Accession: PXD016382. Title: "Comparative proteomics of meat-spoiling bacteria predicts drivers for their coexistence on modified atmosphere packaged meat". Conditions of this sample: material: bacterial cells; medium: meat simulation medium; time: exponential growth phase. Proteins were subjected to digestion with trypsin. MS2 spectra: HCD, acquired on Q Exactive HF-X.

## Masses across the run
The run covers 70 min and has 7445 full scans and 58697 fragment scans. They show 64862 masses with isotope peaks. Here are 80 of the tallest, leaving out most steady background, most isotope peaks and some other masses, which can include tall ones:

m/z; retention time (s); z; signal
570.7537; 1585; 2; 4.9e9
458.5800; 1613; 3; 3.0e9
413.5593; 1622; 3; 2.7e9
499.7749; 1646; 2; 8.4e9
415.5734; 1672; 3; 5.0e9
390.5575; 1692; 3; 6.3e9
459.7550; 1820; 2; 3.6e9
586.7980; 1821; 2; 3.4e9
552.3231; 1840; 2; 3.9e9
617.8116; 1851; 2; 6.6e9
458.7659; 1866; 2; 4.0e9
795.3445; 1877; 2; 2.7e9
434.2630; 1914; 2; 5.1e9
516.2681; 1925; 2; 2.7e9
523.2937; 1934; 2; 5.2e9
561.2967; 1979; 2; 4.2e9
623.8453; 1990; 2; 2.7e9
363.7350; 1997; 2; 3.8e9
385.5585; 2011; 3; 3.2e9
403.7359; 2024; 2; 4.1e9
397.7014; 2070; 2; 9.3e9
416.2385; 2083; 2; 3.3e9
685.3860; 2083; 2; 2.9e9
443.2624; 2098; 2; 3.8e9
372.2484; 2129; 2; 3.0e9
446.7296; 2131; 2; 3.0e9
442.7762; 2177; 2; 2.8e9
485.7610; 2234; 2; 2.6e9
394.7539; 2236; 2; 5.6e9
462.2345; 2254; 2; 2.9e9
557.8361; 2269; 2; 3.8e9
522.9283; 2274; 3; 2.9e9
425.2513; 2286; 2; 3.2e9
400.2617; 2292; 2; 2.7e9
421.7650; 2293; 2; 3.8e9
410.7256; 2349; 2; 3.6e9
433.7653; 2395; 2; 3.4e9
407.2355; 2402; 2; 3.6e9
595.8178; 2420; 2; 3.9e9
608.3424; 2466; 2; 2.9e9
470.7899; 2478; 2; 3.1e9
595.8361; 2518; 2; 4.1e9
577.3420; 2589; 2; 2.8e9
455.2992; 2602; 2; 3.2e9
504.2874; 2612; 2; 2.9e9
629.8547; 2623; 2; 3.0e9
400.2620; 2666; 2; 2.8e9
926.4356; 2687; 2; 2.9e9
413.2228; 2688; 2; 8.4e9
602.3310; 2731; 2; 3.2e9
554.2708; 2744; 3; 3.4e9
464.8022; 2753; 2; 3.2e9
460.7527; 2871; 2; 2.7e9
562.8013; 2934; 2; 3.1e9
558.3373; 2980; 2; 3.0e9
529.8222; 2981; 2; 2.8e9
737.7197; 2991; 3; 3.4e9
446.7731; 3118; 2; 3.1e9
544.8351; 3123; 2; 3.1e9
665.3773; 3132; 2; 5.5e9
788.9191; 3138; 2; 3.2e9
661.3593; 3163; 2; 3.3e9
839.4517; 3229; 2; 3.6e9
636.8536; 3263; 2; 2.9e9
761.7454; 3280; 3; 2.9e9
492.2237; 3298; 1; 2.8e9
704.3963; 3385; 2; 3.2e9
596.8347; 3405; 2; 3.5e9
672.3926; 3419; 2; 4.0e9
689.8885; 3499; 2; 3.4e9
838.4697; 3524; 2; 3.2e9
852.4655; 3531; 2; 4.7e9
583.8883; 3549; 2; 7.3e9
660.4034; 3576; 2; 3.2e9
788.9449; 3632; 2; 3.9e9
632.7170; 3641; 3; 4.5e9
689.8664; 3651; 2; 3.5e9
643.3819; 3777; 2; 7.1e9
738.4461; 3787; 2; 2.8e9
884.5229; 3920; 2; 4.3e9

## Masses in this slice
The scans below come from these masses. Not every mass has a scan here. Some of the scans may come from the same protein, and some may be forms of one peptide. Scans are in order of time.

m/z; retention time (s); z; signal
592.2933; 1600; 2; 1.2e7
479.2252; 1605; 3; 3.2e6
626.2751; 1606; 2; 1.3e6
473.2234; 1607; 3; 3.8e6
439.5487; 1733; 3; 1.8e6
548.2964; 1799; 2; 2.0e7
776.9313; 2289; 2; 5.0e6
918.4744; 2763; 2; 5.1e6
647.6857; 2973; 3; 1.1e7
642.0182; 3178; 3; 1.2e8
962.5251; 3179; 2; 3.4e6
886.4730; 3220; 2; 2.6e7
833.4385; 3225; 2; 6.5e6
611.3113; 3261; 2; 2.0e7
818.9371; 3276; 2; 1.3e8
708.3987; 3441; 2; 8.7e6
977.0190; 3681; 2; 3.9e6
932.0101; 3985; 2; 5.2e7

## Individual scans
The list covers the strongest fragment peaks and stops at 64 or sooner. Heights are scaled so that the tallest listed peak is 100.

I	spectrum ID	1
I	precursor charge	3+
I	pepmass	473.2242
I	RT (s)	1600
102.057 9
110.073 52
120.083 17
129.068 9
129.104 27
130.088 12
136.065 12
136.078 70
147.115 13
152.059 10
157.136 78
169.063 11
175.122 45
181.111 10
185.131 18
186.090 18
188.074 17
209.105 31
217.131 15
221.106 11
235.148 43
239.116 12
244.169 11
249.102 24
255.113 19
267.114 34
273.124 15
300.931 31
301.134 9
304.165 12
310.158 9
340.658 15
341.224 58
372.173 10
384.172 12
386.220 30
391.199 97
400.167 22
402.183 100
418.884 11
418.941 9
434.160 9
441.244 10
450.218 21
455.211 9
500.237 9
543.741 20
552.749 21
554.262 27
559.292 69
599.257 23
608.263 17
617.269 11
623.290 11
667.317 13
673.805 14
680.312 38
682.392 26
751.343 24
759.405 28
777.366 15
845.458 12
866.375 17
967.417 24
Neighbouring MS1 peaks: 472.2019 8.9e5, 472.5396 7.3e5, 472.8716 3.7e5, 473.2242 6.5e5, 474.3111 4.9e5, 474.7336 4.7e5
ID: ALEHTDAGS(-h2o)YSER (good)
Source protein: 3'-5' exoribonuclease YhaM (yhaM, A0A1D2JT56)
Interpreted peaks: y1 = 175.122; y2 = 304.165; y3 = 391.199; y4 = 554.262; y5 = 623.290; y6 = 680.312; y6++ = 340.658; y7 = 751.343; y8 = 866.375; y9 = 967.417; y10++ = 552.749; y11++ = 617.269; y12++ = 673.805; b2 = 185.131; b6 = 667.317; y10-H2O++ = 543.741; y11-H2O++ = 608.263; b8-H2O = 777.366; a2 = 157.136; internal AG = 129.068; internal HT-H2O = 221.106; internal HT = 239.116; internal EH-H2O = 249.102; internal EH = 267.114; imm. E = 102.057; imm. H = 110.073; imm. Y = 136.078

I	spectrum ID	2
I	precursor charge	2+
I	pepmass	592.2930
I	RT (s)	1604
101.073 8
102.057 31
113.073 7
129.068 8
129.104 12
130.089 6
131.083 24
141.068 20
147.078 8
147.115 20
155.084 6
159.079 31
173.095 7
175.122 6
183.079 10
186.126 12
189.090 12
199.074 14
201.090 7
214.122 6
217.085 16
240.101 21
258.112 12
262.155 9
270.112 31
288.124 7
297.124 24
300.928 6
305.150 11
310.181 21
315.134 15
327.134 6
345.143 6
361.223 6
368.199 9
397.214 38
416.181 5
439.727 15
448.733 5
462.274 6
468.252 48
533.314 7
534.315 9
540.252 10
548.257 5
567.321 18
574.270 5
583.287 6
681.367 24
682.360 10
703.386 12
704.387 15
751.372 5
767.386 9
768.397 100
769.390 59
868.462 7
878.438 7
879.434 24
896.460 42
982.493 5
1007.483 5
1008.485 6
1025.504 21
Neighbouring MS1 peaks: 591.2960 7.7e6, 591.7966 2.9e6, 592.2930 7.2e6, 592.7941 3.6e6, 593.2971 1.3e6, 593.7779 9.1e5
ID: ASEQSNVASYK (firm)
Source protein: Peptidase S54 rhomboid domain-containing protein (CNY62_01805, A0A1D2LBJ5)
Interpreted peaks: y1 = 147.115; y2 = 310.181; y3 = 397.214; y4 = 468.252; y5 = 567.321; y6 = 681.367; y7 = 768.397; y8 = 896.460; y8++ = 448.733; y9 = 1025.504; b2 = 159.079; b3 = 288.124; b4 = 416.181; y1-H2O = 129.104; y1-NH3 = 130.089; y7-NH3 = 751.372; y8-NH3 = 879.434; y8-H2O++ = 439.727; y9-NH3 = 1008.485; y10-NH3++ = 548.257; b2-H2O = 141.068; b3-H2O = 270.112; a2 = 131.083; prec-H2O++ = 583.287; internal NV-CO = 186.126; internal SE-CO = 189.090; internal SE-H2O = 199.074; internal NV = 214.122; internal SE = 217.085; internal EQ-H2O = 240.101; internal EQ = 258.112; internal SEQ-H2O = 327.134; internal SEQ = 345.143; imm. Q = 101.073; imm. E = 102.057

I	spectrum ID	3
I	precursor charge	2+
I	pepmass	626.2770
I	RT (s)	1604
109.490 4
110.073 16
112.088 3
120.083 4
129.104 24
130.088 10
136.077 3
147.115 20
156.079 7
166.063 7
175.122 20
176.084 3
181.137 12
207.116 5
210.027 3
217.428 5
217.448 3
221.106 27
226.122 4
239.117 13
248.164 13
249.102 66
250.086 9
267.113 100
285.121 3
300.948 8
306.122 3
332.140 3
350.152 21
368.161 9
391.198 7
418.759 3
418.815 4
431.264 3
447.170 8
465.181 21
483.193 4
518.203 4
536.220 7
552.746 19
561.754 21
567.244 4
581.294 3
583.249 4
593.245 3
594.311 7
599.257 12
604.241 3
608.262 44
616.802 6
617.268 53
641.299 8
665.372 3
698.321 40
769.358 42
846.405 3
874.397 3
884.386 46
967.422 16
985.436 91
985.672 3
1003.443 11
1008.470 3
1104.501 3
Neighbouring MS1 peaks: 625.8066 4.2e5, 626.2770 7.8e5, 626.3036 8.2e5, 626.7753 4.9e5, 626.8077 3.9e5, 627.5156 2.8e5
ID: EHTDAGSYSER (firm)
Source protein: 3'-5' exoribonuclease YhaM (yhaM, A0A1D2JT56)
Interpreted peaks: y1 = 175.122; y3 = 391.198; y5 = 641.299; y6 = 698.321; y7 = 769.358; y8 = 884.386; y9 = 985.436; y10++ = 561.754; b2 = 267.113; b3 = 368.161; b4 = 483.193; y9-H2O = 967.422; y10-H2O++ = 552.746; b2-H2O = 249.102; b3-H2O = 350.152; b4-H2O = 465.181; b5-H2O = 536.220; b6-H2O = 593.245; a2 = 239.117; prec-H2O++ = 617.268; imm. H = 110.073; imm. R-NH3 = 112.088; imm. Y = 136.077

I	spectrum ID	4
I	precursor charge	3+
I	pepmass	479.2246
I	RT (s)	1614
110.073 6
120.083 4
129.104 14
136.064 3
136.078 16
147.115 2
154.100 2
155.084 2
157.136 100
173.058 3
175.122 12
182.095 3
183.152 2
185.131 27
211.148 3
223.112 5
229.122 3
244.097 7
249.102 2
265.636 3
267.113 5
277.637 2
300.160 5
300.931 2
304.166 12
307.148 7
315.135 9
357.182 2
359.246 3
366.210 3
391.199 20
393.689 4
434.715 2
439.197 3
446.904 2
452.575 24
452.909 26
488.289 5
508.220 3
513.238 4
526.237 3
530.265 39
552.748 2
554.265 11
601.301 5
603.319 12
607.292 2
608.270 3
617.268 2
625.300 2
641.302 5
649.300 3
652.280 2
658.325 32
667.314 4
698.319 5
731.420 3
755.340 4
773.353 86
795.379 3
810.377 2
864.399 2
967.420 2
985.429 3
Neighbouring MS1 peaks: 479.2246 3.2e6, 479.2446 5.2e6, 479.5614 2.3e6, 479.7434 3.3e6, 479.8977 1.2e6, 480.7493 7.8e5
Against scan 1, the neutral mass is about 18.00 Da heavier. Recurring here: scan 1's b2, b6, y1, y2, y3 and y4. Shifted by that mass: that scan's y5 to 641.302, y6 to 698.319, y9 to 985.429.
ID: ALEHTDAGSYSER (good)
Source protein: 3'-5' exoribonuclease YhaM (yhaM, A0A1D2JT56)
Interpreted peaks: y1 = 175.122; y2 = 304.166; y3 = 391.199; y4 = 554.265; y4++ = 277.637; y5 = 641.302; y6 = 698.319; y9 = 985.429; b2 = 185.131; b6 = 667.314; b8 = 795.379; y9-H2O = 967.420; y10-H2O++ = 552.748; y11-H2O++ = 617.268; b6-H2O = 649.300; b9-H2O = 864.399; a2 = 157.136; internal DAG = 244.097; imm. H = 110.073; imm. Y = 136.078

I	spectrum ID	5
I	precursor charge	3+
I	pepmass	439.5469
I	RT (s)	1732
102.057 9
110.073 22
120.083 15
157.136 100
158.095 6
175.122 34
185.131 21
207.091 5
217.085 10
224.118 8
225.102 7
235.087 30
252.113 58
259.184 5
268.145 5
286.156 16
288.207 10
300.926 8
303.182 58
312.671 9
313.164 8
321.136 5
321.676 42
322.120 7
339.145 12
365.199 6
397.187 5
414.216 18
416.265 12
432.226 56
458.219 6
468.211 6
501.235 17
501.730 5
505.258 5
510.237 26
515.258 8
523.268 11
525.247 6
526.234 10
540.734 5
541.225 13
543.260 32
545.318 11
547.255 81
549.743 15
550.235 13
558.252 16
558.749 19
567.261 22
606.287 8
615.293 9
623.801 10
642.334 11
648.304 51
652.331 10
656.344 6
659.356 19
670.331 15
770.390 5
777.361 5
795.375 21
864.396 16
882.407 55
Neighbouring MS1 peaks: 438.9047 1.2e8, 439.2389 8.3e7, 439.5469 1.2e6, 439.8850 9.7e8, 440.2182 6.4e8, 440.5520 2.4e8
ID: not identified

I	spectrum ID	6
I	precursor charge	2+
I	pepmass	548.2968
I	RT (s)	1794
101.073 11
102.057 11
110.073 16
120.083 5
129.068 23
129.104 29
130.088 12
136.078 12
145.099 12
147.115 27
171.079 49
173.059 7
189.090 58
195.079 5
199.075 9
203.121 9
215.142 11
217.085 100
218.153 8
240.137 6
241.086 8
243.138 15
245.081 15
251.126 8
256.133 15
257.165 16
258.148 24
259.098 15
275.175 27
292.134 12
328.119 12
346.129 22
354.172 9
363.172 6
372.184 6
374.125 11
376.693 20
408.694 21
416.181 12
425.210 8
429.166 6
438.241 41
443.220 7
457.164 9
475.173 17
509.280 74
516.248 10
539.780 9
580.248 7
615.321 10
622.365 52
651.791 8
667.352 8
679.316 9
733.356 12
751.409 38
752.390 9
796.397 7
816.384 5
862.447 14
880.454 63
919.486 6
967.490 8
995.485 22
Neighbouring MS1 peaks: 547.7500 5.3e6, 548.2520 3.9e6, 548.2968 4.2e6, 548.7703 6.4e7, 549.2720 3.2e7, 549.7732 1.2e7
ID: KGTDTFEVAK (good)
Source protein: HTH cro/C1-type domain-containing protein (BTBSAS_10123, A0A1D2LX34)
Interpreted peaks: y1 = 147.115; y2 = 218.153; y9 = 967.490; y1-NH3 = 130.088; prec-NH3++ = 539.780; imm. F = 120.083

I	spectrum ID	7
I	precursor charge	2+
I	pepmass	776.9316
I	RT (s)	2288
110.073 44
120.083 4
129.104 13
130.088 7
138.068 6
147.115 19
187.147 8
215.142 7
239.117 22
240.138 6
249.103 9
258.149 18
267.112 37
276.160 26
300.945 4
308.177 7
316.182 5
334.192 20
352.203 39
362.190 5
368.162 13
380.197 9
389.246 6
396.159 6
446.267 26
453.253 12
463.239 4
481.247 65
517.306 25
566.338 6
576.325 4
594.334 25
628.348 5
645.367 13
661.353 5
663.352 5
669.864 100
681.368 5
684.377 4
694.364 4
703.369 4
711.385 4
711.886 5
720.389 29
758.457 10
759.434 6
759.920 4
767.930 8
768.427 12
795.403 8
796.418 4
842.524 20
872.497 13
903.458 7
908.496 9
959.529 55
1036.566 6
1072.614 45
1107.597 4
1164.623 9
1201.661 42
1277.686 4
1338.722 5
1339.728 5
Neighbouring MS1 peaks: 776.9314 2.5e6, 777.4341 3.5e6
ID: ITHEISNLQAGIEK (firm)
Source protein: HTH cro/C1-type domain-containing protein (BTBSAS_10123, A0A1D2LX34)
Interpreted peaks: y1 = 147.115; y2 = 276.160; y3 = 389.246; y4 = 446.267; y5 = 517.306; y6 = 645.367; y7 = 758.457; y8 = 872.497; y9 = 959.529; y10 = 1072.614; y11 = 1201.661; y12 = 1338.722; y12++ = 669.864; y13++ = 720.389; b2 = 215.142; b3 = 352.203; b4 = 481.247; b5 = 594.334; b6 = 681.368; b8 = 908.496; b9 = 1036.566; b10 = 1107.597; b11 = 1164.623; y1-H2O = 129.104; y1-NH3 = 130.088; y2-H2O = 258.149; y12-NH3++ = 661.353; y13-H2O++ = 711.385; b3-H2O = 334.192; b4-H2O = 463.239; b5-H2O = 576.325; b6-H2O = 663.352; a2 = 187.147; a4 = 453.253; a5 = 566.338; prec-H2O++ = 767.930; internal TH = 239.117; internal HE-H2O = 249.103; internal HE = 267.112; internal HEI-H2O = 362.190; internal THE = 368.162; internal HEI = 380.197; imm. H = 110.073; y13-H2O++ 13C = 711.886; prec-H2O++ 13C = 768.427; y12 13C = 1339.728

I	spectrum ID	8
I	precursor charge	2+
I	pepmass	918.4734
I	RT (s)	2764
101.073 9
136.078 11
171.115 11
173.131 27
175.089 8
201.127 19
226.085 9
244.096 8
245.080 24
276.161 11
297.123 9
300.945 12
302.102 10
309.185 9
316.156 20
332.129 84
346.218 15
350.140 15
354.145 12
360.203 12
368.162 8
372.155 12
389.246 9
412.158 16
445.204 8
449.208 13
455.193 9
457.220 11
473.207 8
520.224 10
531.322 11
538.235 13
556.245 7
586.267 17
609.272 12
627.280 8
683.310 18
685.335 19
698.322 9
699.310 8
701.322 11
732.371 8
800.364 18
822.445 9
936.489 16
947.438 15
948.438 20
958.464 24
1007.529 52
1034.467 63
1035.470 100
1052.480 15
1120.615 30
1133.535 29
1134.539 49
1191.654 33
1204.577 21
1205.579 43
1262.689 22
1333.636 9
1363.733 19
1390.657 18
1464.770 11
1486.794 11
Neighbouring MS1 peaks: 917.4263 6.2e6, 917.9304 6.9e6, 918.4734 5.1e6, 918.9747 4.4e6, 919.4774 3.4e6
ID: ENQTTAAIANYQAAIEK (firm)
Source protein: Peptidase S54 rhomboid domain-containing protein (CNY62_01805, A0A1D2LBJ5)
Interpreted peaks: y2 = 276.161; y3 = 389.246; y5 = 531.322; y7 = 822.445; y8 = 936.489; y9 = 1007.529; y10 = 1120.615; y11 = 1191.654; y12 = 1262.689; y13 = 1363.733; y14 = 1464.770; b2 = 244.096; b3 = 372.155; b4 = 473.207; b2-H2O = 226.085; b3-H2O = 354.145; b4-H2O = 455.193; b5-H2O = 556.245; b6-H2O = 627.280; b7-H2O = 698.322; b7-NH3 = 699.310; imm. Q = 101.073; imm. Y = 136.078

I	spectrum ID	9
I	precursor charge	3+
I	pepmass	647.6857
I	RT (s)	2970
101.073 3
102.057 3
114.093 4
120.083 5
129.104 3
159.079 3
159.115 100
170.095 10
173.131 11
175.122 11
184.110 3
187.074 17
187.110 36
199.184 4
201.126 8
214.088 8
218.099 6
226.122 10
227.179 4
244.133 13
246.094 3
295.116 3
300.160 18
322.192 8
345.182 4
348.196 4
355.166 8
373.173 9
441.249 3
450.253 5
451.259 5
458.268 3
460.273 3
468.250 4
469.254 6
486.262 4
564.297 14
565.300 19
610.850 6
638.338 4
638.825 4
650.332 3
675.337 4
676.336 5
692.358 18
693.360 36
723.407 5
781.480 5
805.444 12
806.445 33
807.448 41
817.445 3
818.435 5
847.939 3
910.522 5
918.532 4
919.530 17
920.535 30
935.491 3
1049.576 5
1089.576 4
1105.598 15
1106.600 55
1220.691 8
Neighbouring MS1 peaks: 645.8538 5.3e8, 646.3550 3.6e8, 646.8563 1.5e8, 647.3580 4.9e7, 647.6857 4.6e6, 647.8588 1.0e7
ID: TVFM(ox)PQPNVESAVVHLR as its M+1 isotope (fair)
Source protein: Ribosomal RNA small subunit methyltransferase A (rsmA, A0A1D2KGN7), if the peptide is right
Interpreted peaks: y1 = 175.122; y7 = 781.480; y8 = 910.522; y11 = 1220.691; y11++ = 610.850; y13++ = 723.407; b2 = 201.126; b3 = 348.196; a2 = 173.131; imm. Q = 101.073; imm. E = 102.057; imm. F = 120.083

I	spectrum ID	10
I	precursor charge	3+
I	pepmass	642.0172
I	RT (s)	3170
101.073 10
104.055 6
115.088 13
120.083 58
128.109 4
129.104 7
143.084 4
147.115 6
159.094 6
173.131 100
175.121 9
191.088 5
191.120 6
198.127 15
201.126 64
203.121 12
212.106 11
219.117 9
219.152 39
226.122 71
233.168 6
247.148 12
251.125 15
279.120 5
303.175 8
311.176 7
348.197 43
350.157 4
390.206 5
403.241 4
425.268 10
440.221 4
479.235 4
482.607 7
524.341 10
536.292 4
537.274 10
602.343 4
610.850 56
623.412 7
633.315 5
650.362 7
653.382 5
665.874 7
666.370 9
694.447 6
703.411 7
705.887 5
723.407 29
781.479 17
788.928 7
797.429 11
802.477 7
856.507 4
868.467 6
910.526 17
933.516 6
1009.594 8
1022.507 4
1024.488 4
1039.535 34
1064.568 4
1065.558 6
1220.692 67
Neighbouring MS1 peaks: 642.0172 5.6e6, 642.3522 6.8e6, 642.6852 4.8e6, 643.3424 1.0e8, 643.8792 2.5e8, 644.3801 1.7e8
ID: TVFMPQPNVESAVVHLR (firm)
Source protein: Ribosomal RNA small subunit methyltransferase A (rsmA, A0A1D2KGN7)
Interpreted peaks: y1 = 175.121; y3 = 425.268; y4 = 524.341; y5 = 623.412; y6 = 694.447; y7 = 781.479; y8 = 910.526; y9 = 1009.594; y11 = 1220.692; y11++ = 610.850; y13++ = 723.407; y14++ = 788.928; b2 = 201.126; b3 = 348.197; b4 = 479.235; y11-NH3++ = 602.343; y12-H2O++ = 665.874; y12-NH3++ = 666.370; a2 = 173.131; internal PQ-CO = 198.127; internal PN = 212.106; internal VF-CO = 219.152; internal PQ = 226.122; internal VF = 247.148; internal FM-CO = 251.125; internal FM = 279.120; internal PNV = 311.176; internal PNVE = 440.221; internal PQPNV = 536.292; imm. Q = 101.073; imm. M = 104.055; imm. F = 120.083

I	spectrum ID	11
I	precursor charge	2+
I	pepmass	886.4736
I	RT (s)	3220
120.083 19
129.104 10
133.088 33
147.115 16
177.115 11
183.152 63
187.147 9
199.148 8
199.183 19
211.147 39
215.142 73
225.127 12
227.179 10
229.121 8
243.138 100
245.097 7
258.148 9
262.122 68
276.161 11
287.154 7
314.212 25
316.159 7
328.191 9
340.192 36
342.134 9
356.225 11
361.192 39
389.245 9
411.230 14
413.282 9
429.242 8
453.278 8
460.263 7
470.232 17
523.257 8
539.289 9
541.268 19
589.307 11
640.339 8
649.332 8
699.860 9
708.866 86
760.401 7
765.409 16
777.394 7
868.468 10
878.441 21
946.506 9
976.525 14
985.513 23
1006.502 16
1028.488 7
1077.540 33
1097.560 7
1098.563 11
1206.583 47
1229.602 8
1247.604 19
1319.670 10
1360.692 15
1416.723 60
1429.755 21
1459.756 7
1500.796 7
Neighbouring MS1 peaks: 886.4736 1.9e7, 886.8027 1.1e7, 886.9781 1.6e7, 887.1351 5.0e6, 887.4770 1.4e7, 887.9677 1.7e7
ID: ELLPIEAQTQMEIEK (firm)
Source protein: Peptidase S54 rhomboid domain-containing protein (CNY62_01805, A0A1D2LBJ5)
Interpreted peaks: y1 = 147.115; y2 = 276.161; y3 = 389.245; y5 = 649.332; y6 = 777.394; y7 = 878.441; y8 = 1006.502; y9 = 1077.540; y10 = 1206.583; y11 = 1319.670; y12 = 1416.723; y12++ = 708.866; y13++ = 765.409; b2 = 243.138; b3 = 356.225; b4 = 453.278; y1-H2O = 129.104; y2-H2O = 258.148; y12-H2O++ = 699.860; b2-H2O = 225.127; a2 = 215.142; internal LP-CO = 183.152; internal LL-CO = 199.183; internal LP = 211.147; internal LL = 227.179; internal PIE = 340.192; internal PIEA = 411.230; internal PIEAQ = 539.289; internal PIEAQT = 640.339
Probable co-eluting peptide: TLVVIDDASVNAEISAR, 2+, precursor 886.99. Ions: b3 = 314.212; b4 = 413.282; y7 = 760.401; y9 = 946.506; y12 = 1247.604; y13 = 1360.692; y14 = 1459.756

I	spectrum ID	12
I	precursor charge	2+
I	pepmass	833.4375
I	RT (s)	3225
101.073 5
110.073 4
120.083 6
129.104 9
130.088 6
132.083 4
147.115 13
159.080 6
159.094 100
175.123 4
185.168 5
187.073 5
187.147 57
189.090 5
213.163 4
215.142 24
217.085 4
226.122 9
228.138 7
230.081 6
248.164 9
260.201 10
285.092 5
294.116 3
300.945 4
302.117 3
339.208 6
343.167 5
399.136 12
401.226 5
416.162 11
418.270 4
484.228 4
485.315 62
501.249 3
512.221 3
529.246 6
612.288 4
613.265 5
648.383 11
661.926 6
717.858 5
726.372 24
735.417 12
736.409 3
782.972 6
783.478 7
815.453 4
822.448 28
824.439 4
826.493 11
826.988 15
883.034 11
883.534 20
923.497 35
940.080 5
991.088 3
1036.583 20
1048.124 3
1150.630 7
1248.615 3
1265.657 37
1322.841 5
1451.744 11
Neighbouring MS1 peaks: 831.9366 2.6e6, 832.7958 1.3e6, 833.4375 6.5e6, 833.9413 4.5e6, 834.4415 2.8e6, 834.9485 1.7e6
ID: TLWN(deam)NLTSSYPQLK (good)
Source protein: Ribosomal RNA small subunit methyltransferase A (rsmA, A0A1D2KGN7)
Interpreted peaks: y1 = 147.115; y2 = 260.201; y4 = 485.315; y5 = 648.383; y6 = 735.417; y7 = 822.448; y8 = 923.497; y9 = 1036.583; y10 = 1150.630; y11 = 1265.657; y12 = 1451.744; y12++ = 726.372; b2 = 215.142; b3 = 401.226; y1-H2O = 129.104; y1-NH3 = 130.088; y12-NH3++ = 717.858; b5-H2O = 612.288; b5-NH3 = 613.265; a2 = 187.147; prec-H2O++ = 824.439; internal TS = 189.090; internal PQ = 226.122; internal NL = 228.138; internal N(deam)N = 230.081; internal WN(deam) = 302.117; internal PQL = 339.208; internal N(deam)NL = 343.167; internal WN(deam)N = 416.162; internal LWN(deam)N = 529.246; imm. Q = 101.073; imm. W = 159.094

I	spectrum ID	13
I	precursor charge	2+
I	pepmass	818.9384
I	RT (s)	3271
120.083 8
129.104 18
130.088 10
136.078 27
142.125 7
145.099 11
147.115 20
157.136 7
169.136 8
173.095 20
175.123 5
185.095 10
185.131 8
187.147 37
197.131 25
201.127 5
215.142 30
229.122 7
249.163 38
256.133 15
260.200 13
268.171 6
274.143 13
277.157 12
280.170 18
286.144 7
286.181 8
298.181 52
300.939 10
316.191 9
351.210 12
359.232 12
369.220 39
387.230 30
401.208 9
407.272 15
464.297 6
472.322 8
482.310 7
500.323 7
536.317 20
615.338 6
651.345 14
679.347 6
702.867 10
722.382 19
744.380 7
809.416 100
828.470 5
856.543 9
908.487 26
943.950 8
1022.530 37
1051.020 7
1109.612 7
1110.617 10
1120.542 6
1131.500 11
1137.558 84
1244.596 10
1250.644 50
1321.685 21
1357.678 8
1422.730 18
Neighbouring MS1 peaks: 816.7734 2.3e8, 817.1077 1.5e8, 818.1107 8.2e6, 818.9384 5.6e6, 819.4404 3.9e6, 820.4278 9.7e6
ID: LTTALDNVSADEFLK (firm)
Source protein: 3'-5' exoribonuclease YhaM (yhaM, A0A1D2JT56)
Interpreted peaks: y1 = 147.115; y2 = 260.200; y3 = 407.272; y4 = 536.317; y5 = 651.345; y6 = 722.382; y7 = 809.416; y8 = 908.487; y9 = 1022.530; y10 = 1137.558; y11 = 1250.644; y12 = 1321.685; y13 = 1422.730; b2 = 215.142; b3 = 316.191; b4 = 387.230; b6 = 615.338; y1-H2O = 129.104; y1-NH3 = 130.088; y10-NH3 = 1120.542; y13-H2O++ = 702.867; b2-H2O = 197.131; b3-H2O = 298.181; b4-H2O = 369.220; a2 = 187.147; a4 = 359.232; internal TA-CO = 145.099; internal AL-CO = 157.136; internal TA = 173.095; internal AL = 185.131; internal LD-CO = 201.127; internal LD = 229.122; internal TTA-H2O = 256.133; internal TAL-H2O = 268.171; internal TTA = 274.143; internal TAL = 286.181; internal TALD = 401.208; imm. F = 120.083

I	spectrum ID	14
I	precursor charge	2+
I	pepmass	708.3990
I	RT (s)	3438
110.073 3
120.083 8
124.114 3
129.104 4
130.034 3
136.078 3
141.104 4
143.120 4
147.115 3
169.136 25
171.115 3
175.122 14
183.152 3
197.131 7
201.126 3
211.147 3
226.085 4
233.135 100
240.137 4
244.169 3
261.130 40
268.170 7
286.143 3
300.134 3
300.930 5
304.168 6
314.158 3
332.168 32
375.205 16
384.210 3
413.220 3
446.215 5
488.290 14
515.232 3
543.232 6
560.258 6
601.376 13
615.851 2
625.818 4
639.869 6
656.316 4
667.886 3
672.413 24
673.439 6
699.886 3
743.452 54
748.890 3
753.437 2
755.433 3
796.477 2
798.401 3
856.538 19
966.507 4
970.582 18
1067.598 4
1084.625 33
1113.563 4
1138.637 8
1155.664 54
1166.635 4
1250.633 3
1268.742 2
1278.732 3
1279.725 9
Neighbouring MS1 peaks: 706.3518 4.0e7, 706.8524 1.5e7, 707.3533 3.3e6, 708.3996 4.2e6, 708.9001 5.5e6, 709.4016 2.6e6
ID: M(ox)IANNLAALLAER (firm)
Source protein: HTH cro/C1-type domain-containing protein (BTBSAS_10123, A0A1D2LX34)
Interpreted peaks: y1 = 175.122; y2 = 304.168; y3 = 375.205; y4 = 488.290; y5 = 601.376; y6 = 672.413; y7 = 743.452; y8 = 856.538; y9 = 970.582; y10 = 1084.625; y11 = 1155.664; y12 = 1268.742; b2 = 261.130; b3 = 332.168; b4 = 446.215; b5 = 560.258; y10-NH3 = 1067.598; y11-NH3 = 1138.637; b2-CH4SO = 197.131; b3-CH4SO = 268.170; b3-H2O = 314.158; b5-NH3 = 543.232; b6-NH3 = 656.316; a2 = 233.135; prec-NH3++ = 699.886; internal ANN = 300.134; internal IANN = 413.220

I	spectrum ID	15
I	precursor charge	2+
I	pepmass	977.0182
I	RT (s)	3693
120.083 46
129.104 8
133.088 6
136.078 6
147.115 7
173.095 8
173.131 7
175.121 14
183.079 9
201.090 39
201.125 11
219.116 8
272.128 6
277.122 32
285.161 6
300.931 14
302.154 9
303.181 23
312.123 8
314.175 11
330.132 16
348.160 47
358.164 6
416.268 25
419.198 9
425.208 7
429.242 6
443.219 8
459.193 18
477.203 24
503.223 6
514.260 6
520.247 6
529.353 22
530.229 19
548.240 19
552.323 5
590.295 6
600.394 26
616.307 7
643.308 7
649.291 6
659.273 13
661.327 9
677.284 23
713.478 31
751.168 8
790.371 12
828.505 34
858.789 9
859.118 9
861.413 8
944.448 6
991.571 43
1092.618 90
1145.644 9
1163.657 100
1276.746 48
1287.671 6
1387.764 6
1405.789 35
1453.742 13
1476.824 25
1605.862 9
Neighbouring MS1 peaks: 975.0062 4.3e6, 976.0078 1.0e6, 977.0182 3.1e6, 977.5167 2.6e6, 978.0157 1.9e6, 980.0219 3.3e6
ID: EAFEAELATYDIALIQR (firm)
Source protein: Ribosomal RNA small subunit methyltransferase A (rsmA, A0A1D2KGN7)
Interpreted peaks: y1 = 175.121; y2 = 303.181; y3 = 416.268; y4 = 529.353; y5 = 600.394; y6 = 713.478; y7 = 828.505; y8 = 991.571; y9 = 1092.618; y10 = 1163.657; y11 = 1276.746; y12 = 1405.789; y13 = 1476.824; y14 = 1605.862; b2 = 201.090; b3 = 348.160; b4 = 477.203; b5 = 548.240; b6 = 677.284; b7 = 790.371; b8 = 861.413; y10-H2O = 1145.644; y12-H2O = 1387.764; b2-H2O = 183.079; b4-H2O = 459.193; b5-H2O = 530.229; b6-H2O = 659.273; b9-H2O = 944.448; a2 = 173.095; a5 = 520.247; a6 = 649.291; internal AF = 219.116; internal FE = 277.122; internal EAE-H2O = 312.123; internal AEL = 314.175; internal EAE = 330.132; internal AFEA = 419.198; internal EAEL = 443.219; imm. F = 120.083; imm. Y = 136.078

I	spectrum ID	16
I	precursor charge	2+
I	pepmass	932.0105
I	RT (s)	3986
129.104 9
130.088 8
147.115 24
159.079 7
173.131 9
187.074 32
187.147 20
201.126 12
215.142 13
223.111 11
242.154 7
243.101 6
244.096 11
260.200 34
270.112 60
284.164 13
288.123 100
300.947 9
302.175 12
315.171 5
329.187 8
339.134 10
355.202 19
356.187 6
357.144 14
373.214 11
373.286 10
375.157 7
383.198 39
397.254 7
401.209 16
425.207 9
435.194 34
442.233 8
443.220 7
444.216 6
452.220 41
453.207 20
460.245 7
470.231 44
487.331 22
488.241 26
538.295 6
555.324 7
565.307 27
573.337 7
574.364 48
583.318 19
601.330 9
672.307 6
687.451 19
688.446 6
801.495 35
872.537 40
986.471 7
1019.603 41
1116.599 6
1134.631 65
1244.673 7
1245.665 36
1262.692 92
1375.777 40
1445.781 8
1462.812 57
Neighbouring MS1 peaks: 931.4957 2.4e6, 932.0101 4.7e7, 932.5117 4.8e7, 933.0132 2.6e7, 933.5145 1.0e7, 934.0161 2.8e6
ID: GETLSIQDFANLSNILK (firm)
Source protein: Ribosomal RNA small subunit methyltransferase A (rsmA, A0A1D2KGN7)
Interpreted peaks: y1 = 147.115; y2 = 260.200; y3 = 373.286; y4 = 487.331; y5 = 574.364; y6 = 687.451; y7 = 801.495; y8 = 872.537; y9 = 1019.603; y10 = 1134.631; y11 = 1262.692; y12 = 1375.777; y13 = 1462.812; b2 = 187.074; b3 = 288.123; b4 = 401.209; b5 = 488.241; b6 = 601.330; y1-H2O = 129.104; y1-NH3 = 130.088; y11-H2O = 1244.673; y11-NH3 = 1245.665; y13-NH3 = 1445.781; b3-H2O = 270.112; b4-H2O = 383.198; b5-H2O = 470.231; b6-H2O = 583.318; a2 = 159.079; a4 = 373.214; a5 = 460.245; internal LS-CO = 173.131; internal TL-CO = 187.147; internal LS = 201.126; internal TL = 215.142; internal IQ = 242.154; internal QD = 244.096; internal TLS-H2O = 284.164; internal TLS = 302.175; internal NLS = 315.171; internal SIQ = 329.187; internal SIQD = 444.216

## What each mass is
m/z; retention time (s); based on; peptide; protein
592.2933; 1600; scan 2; ASEQSNVASYK; Peptidase S54 rhomboid domain-containing protein (A0A1D2LBJ5)
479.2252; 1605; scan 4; ALEHTDAGSYSER; yhaM
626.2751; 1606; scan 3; EHTDAGSYSER; yhaM
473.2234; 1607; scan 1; ALEHTDAGS(-h2o)YSER; yhaM
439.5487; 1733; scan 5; not assigned; -
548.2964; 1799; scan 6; KGTDTFEVAK; HTH cro/C1-type domain-containing protein (A0A1D2LX34)
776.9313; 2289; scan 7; ITHEISNLQAGIEK; HTH cro/C1-type domain-containing protein (A0A1D2LX34)
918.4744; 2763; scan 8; ENQTTAAIANYQAAIEK; Peptidase S54 rhomboid domain-containing protein (A0A1D2LBJ5)
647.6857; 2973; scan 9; TVFM(ox)PQPNVESAVVHLR as its M+1 isotope (uncertain); rsmA, if the peptide is right
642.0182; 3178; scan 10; TVFMPQPNVESAVVHLR; rsmA
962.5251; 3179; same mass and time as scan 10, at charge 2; TVFMPQPNVESAVVHLR; rsmA
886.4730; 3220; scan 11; ELLPIEAQTQMEIEK; Peptidase S54 rhomboid domain-containing protein (A0A1D2LBJ5)
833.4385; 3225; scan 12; TLWN(deam)NLTSSYPQLK; rsmA
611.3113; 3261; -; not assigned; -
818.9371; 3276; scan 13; LTTALDNVSADEFLK; yhaM
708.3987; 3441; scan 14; M(ox)IANNLAALLAER; HTH cro/C1-type domain-containing protein (A0A1D2LX34)
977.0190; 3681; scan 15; EAFEAELATYDIALIQR; rsmA
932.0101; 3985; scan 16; GETLSIQDFANLSNILK; rsmA

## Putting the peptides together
- Scans 1, 3, 4 and 13: 3 peptides of 3'-5' exoribonuclease YhaM (yhaM, A0A1D2JT56). These scans cover residues 89-103 and 286-298 of its 317 residues.
- Scans 2, 8 and 11: 3 peptides of Peptidase S54 rhomboid domain-containing protein (CNY62_01805, A0A1D2LBJ5). These scans cover residues 141-155, 442-458 and 489-499 of its 509 residues.
- Scans 6, 7 and 14: 3 peptides of HTH cro/C1-type domain-containing protein (BTBSAS_10123, A0A1D2LX34). These scans cover residues 1-13, 71-84 and 103-112 of its 202 residues.
- Scans 10, 12, 15 and 16: 4 peptides of Ribosomal RNA small subunit methyltransferase A (rsmA, A0A1D2KGN7). These scans cover residues 194-210, 239-252 and 256-289 of its 297 residues. Scan 9 may belong here too.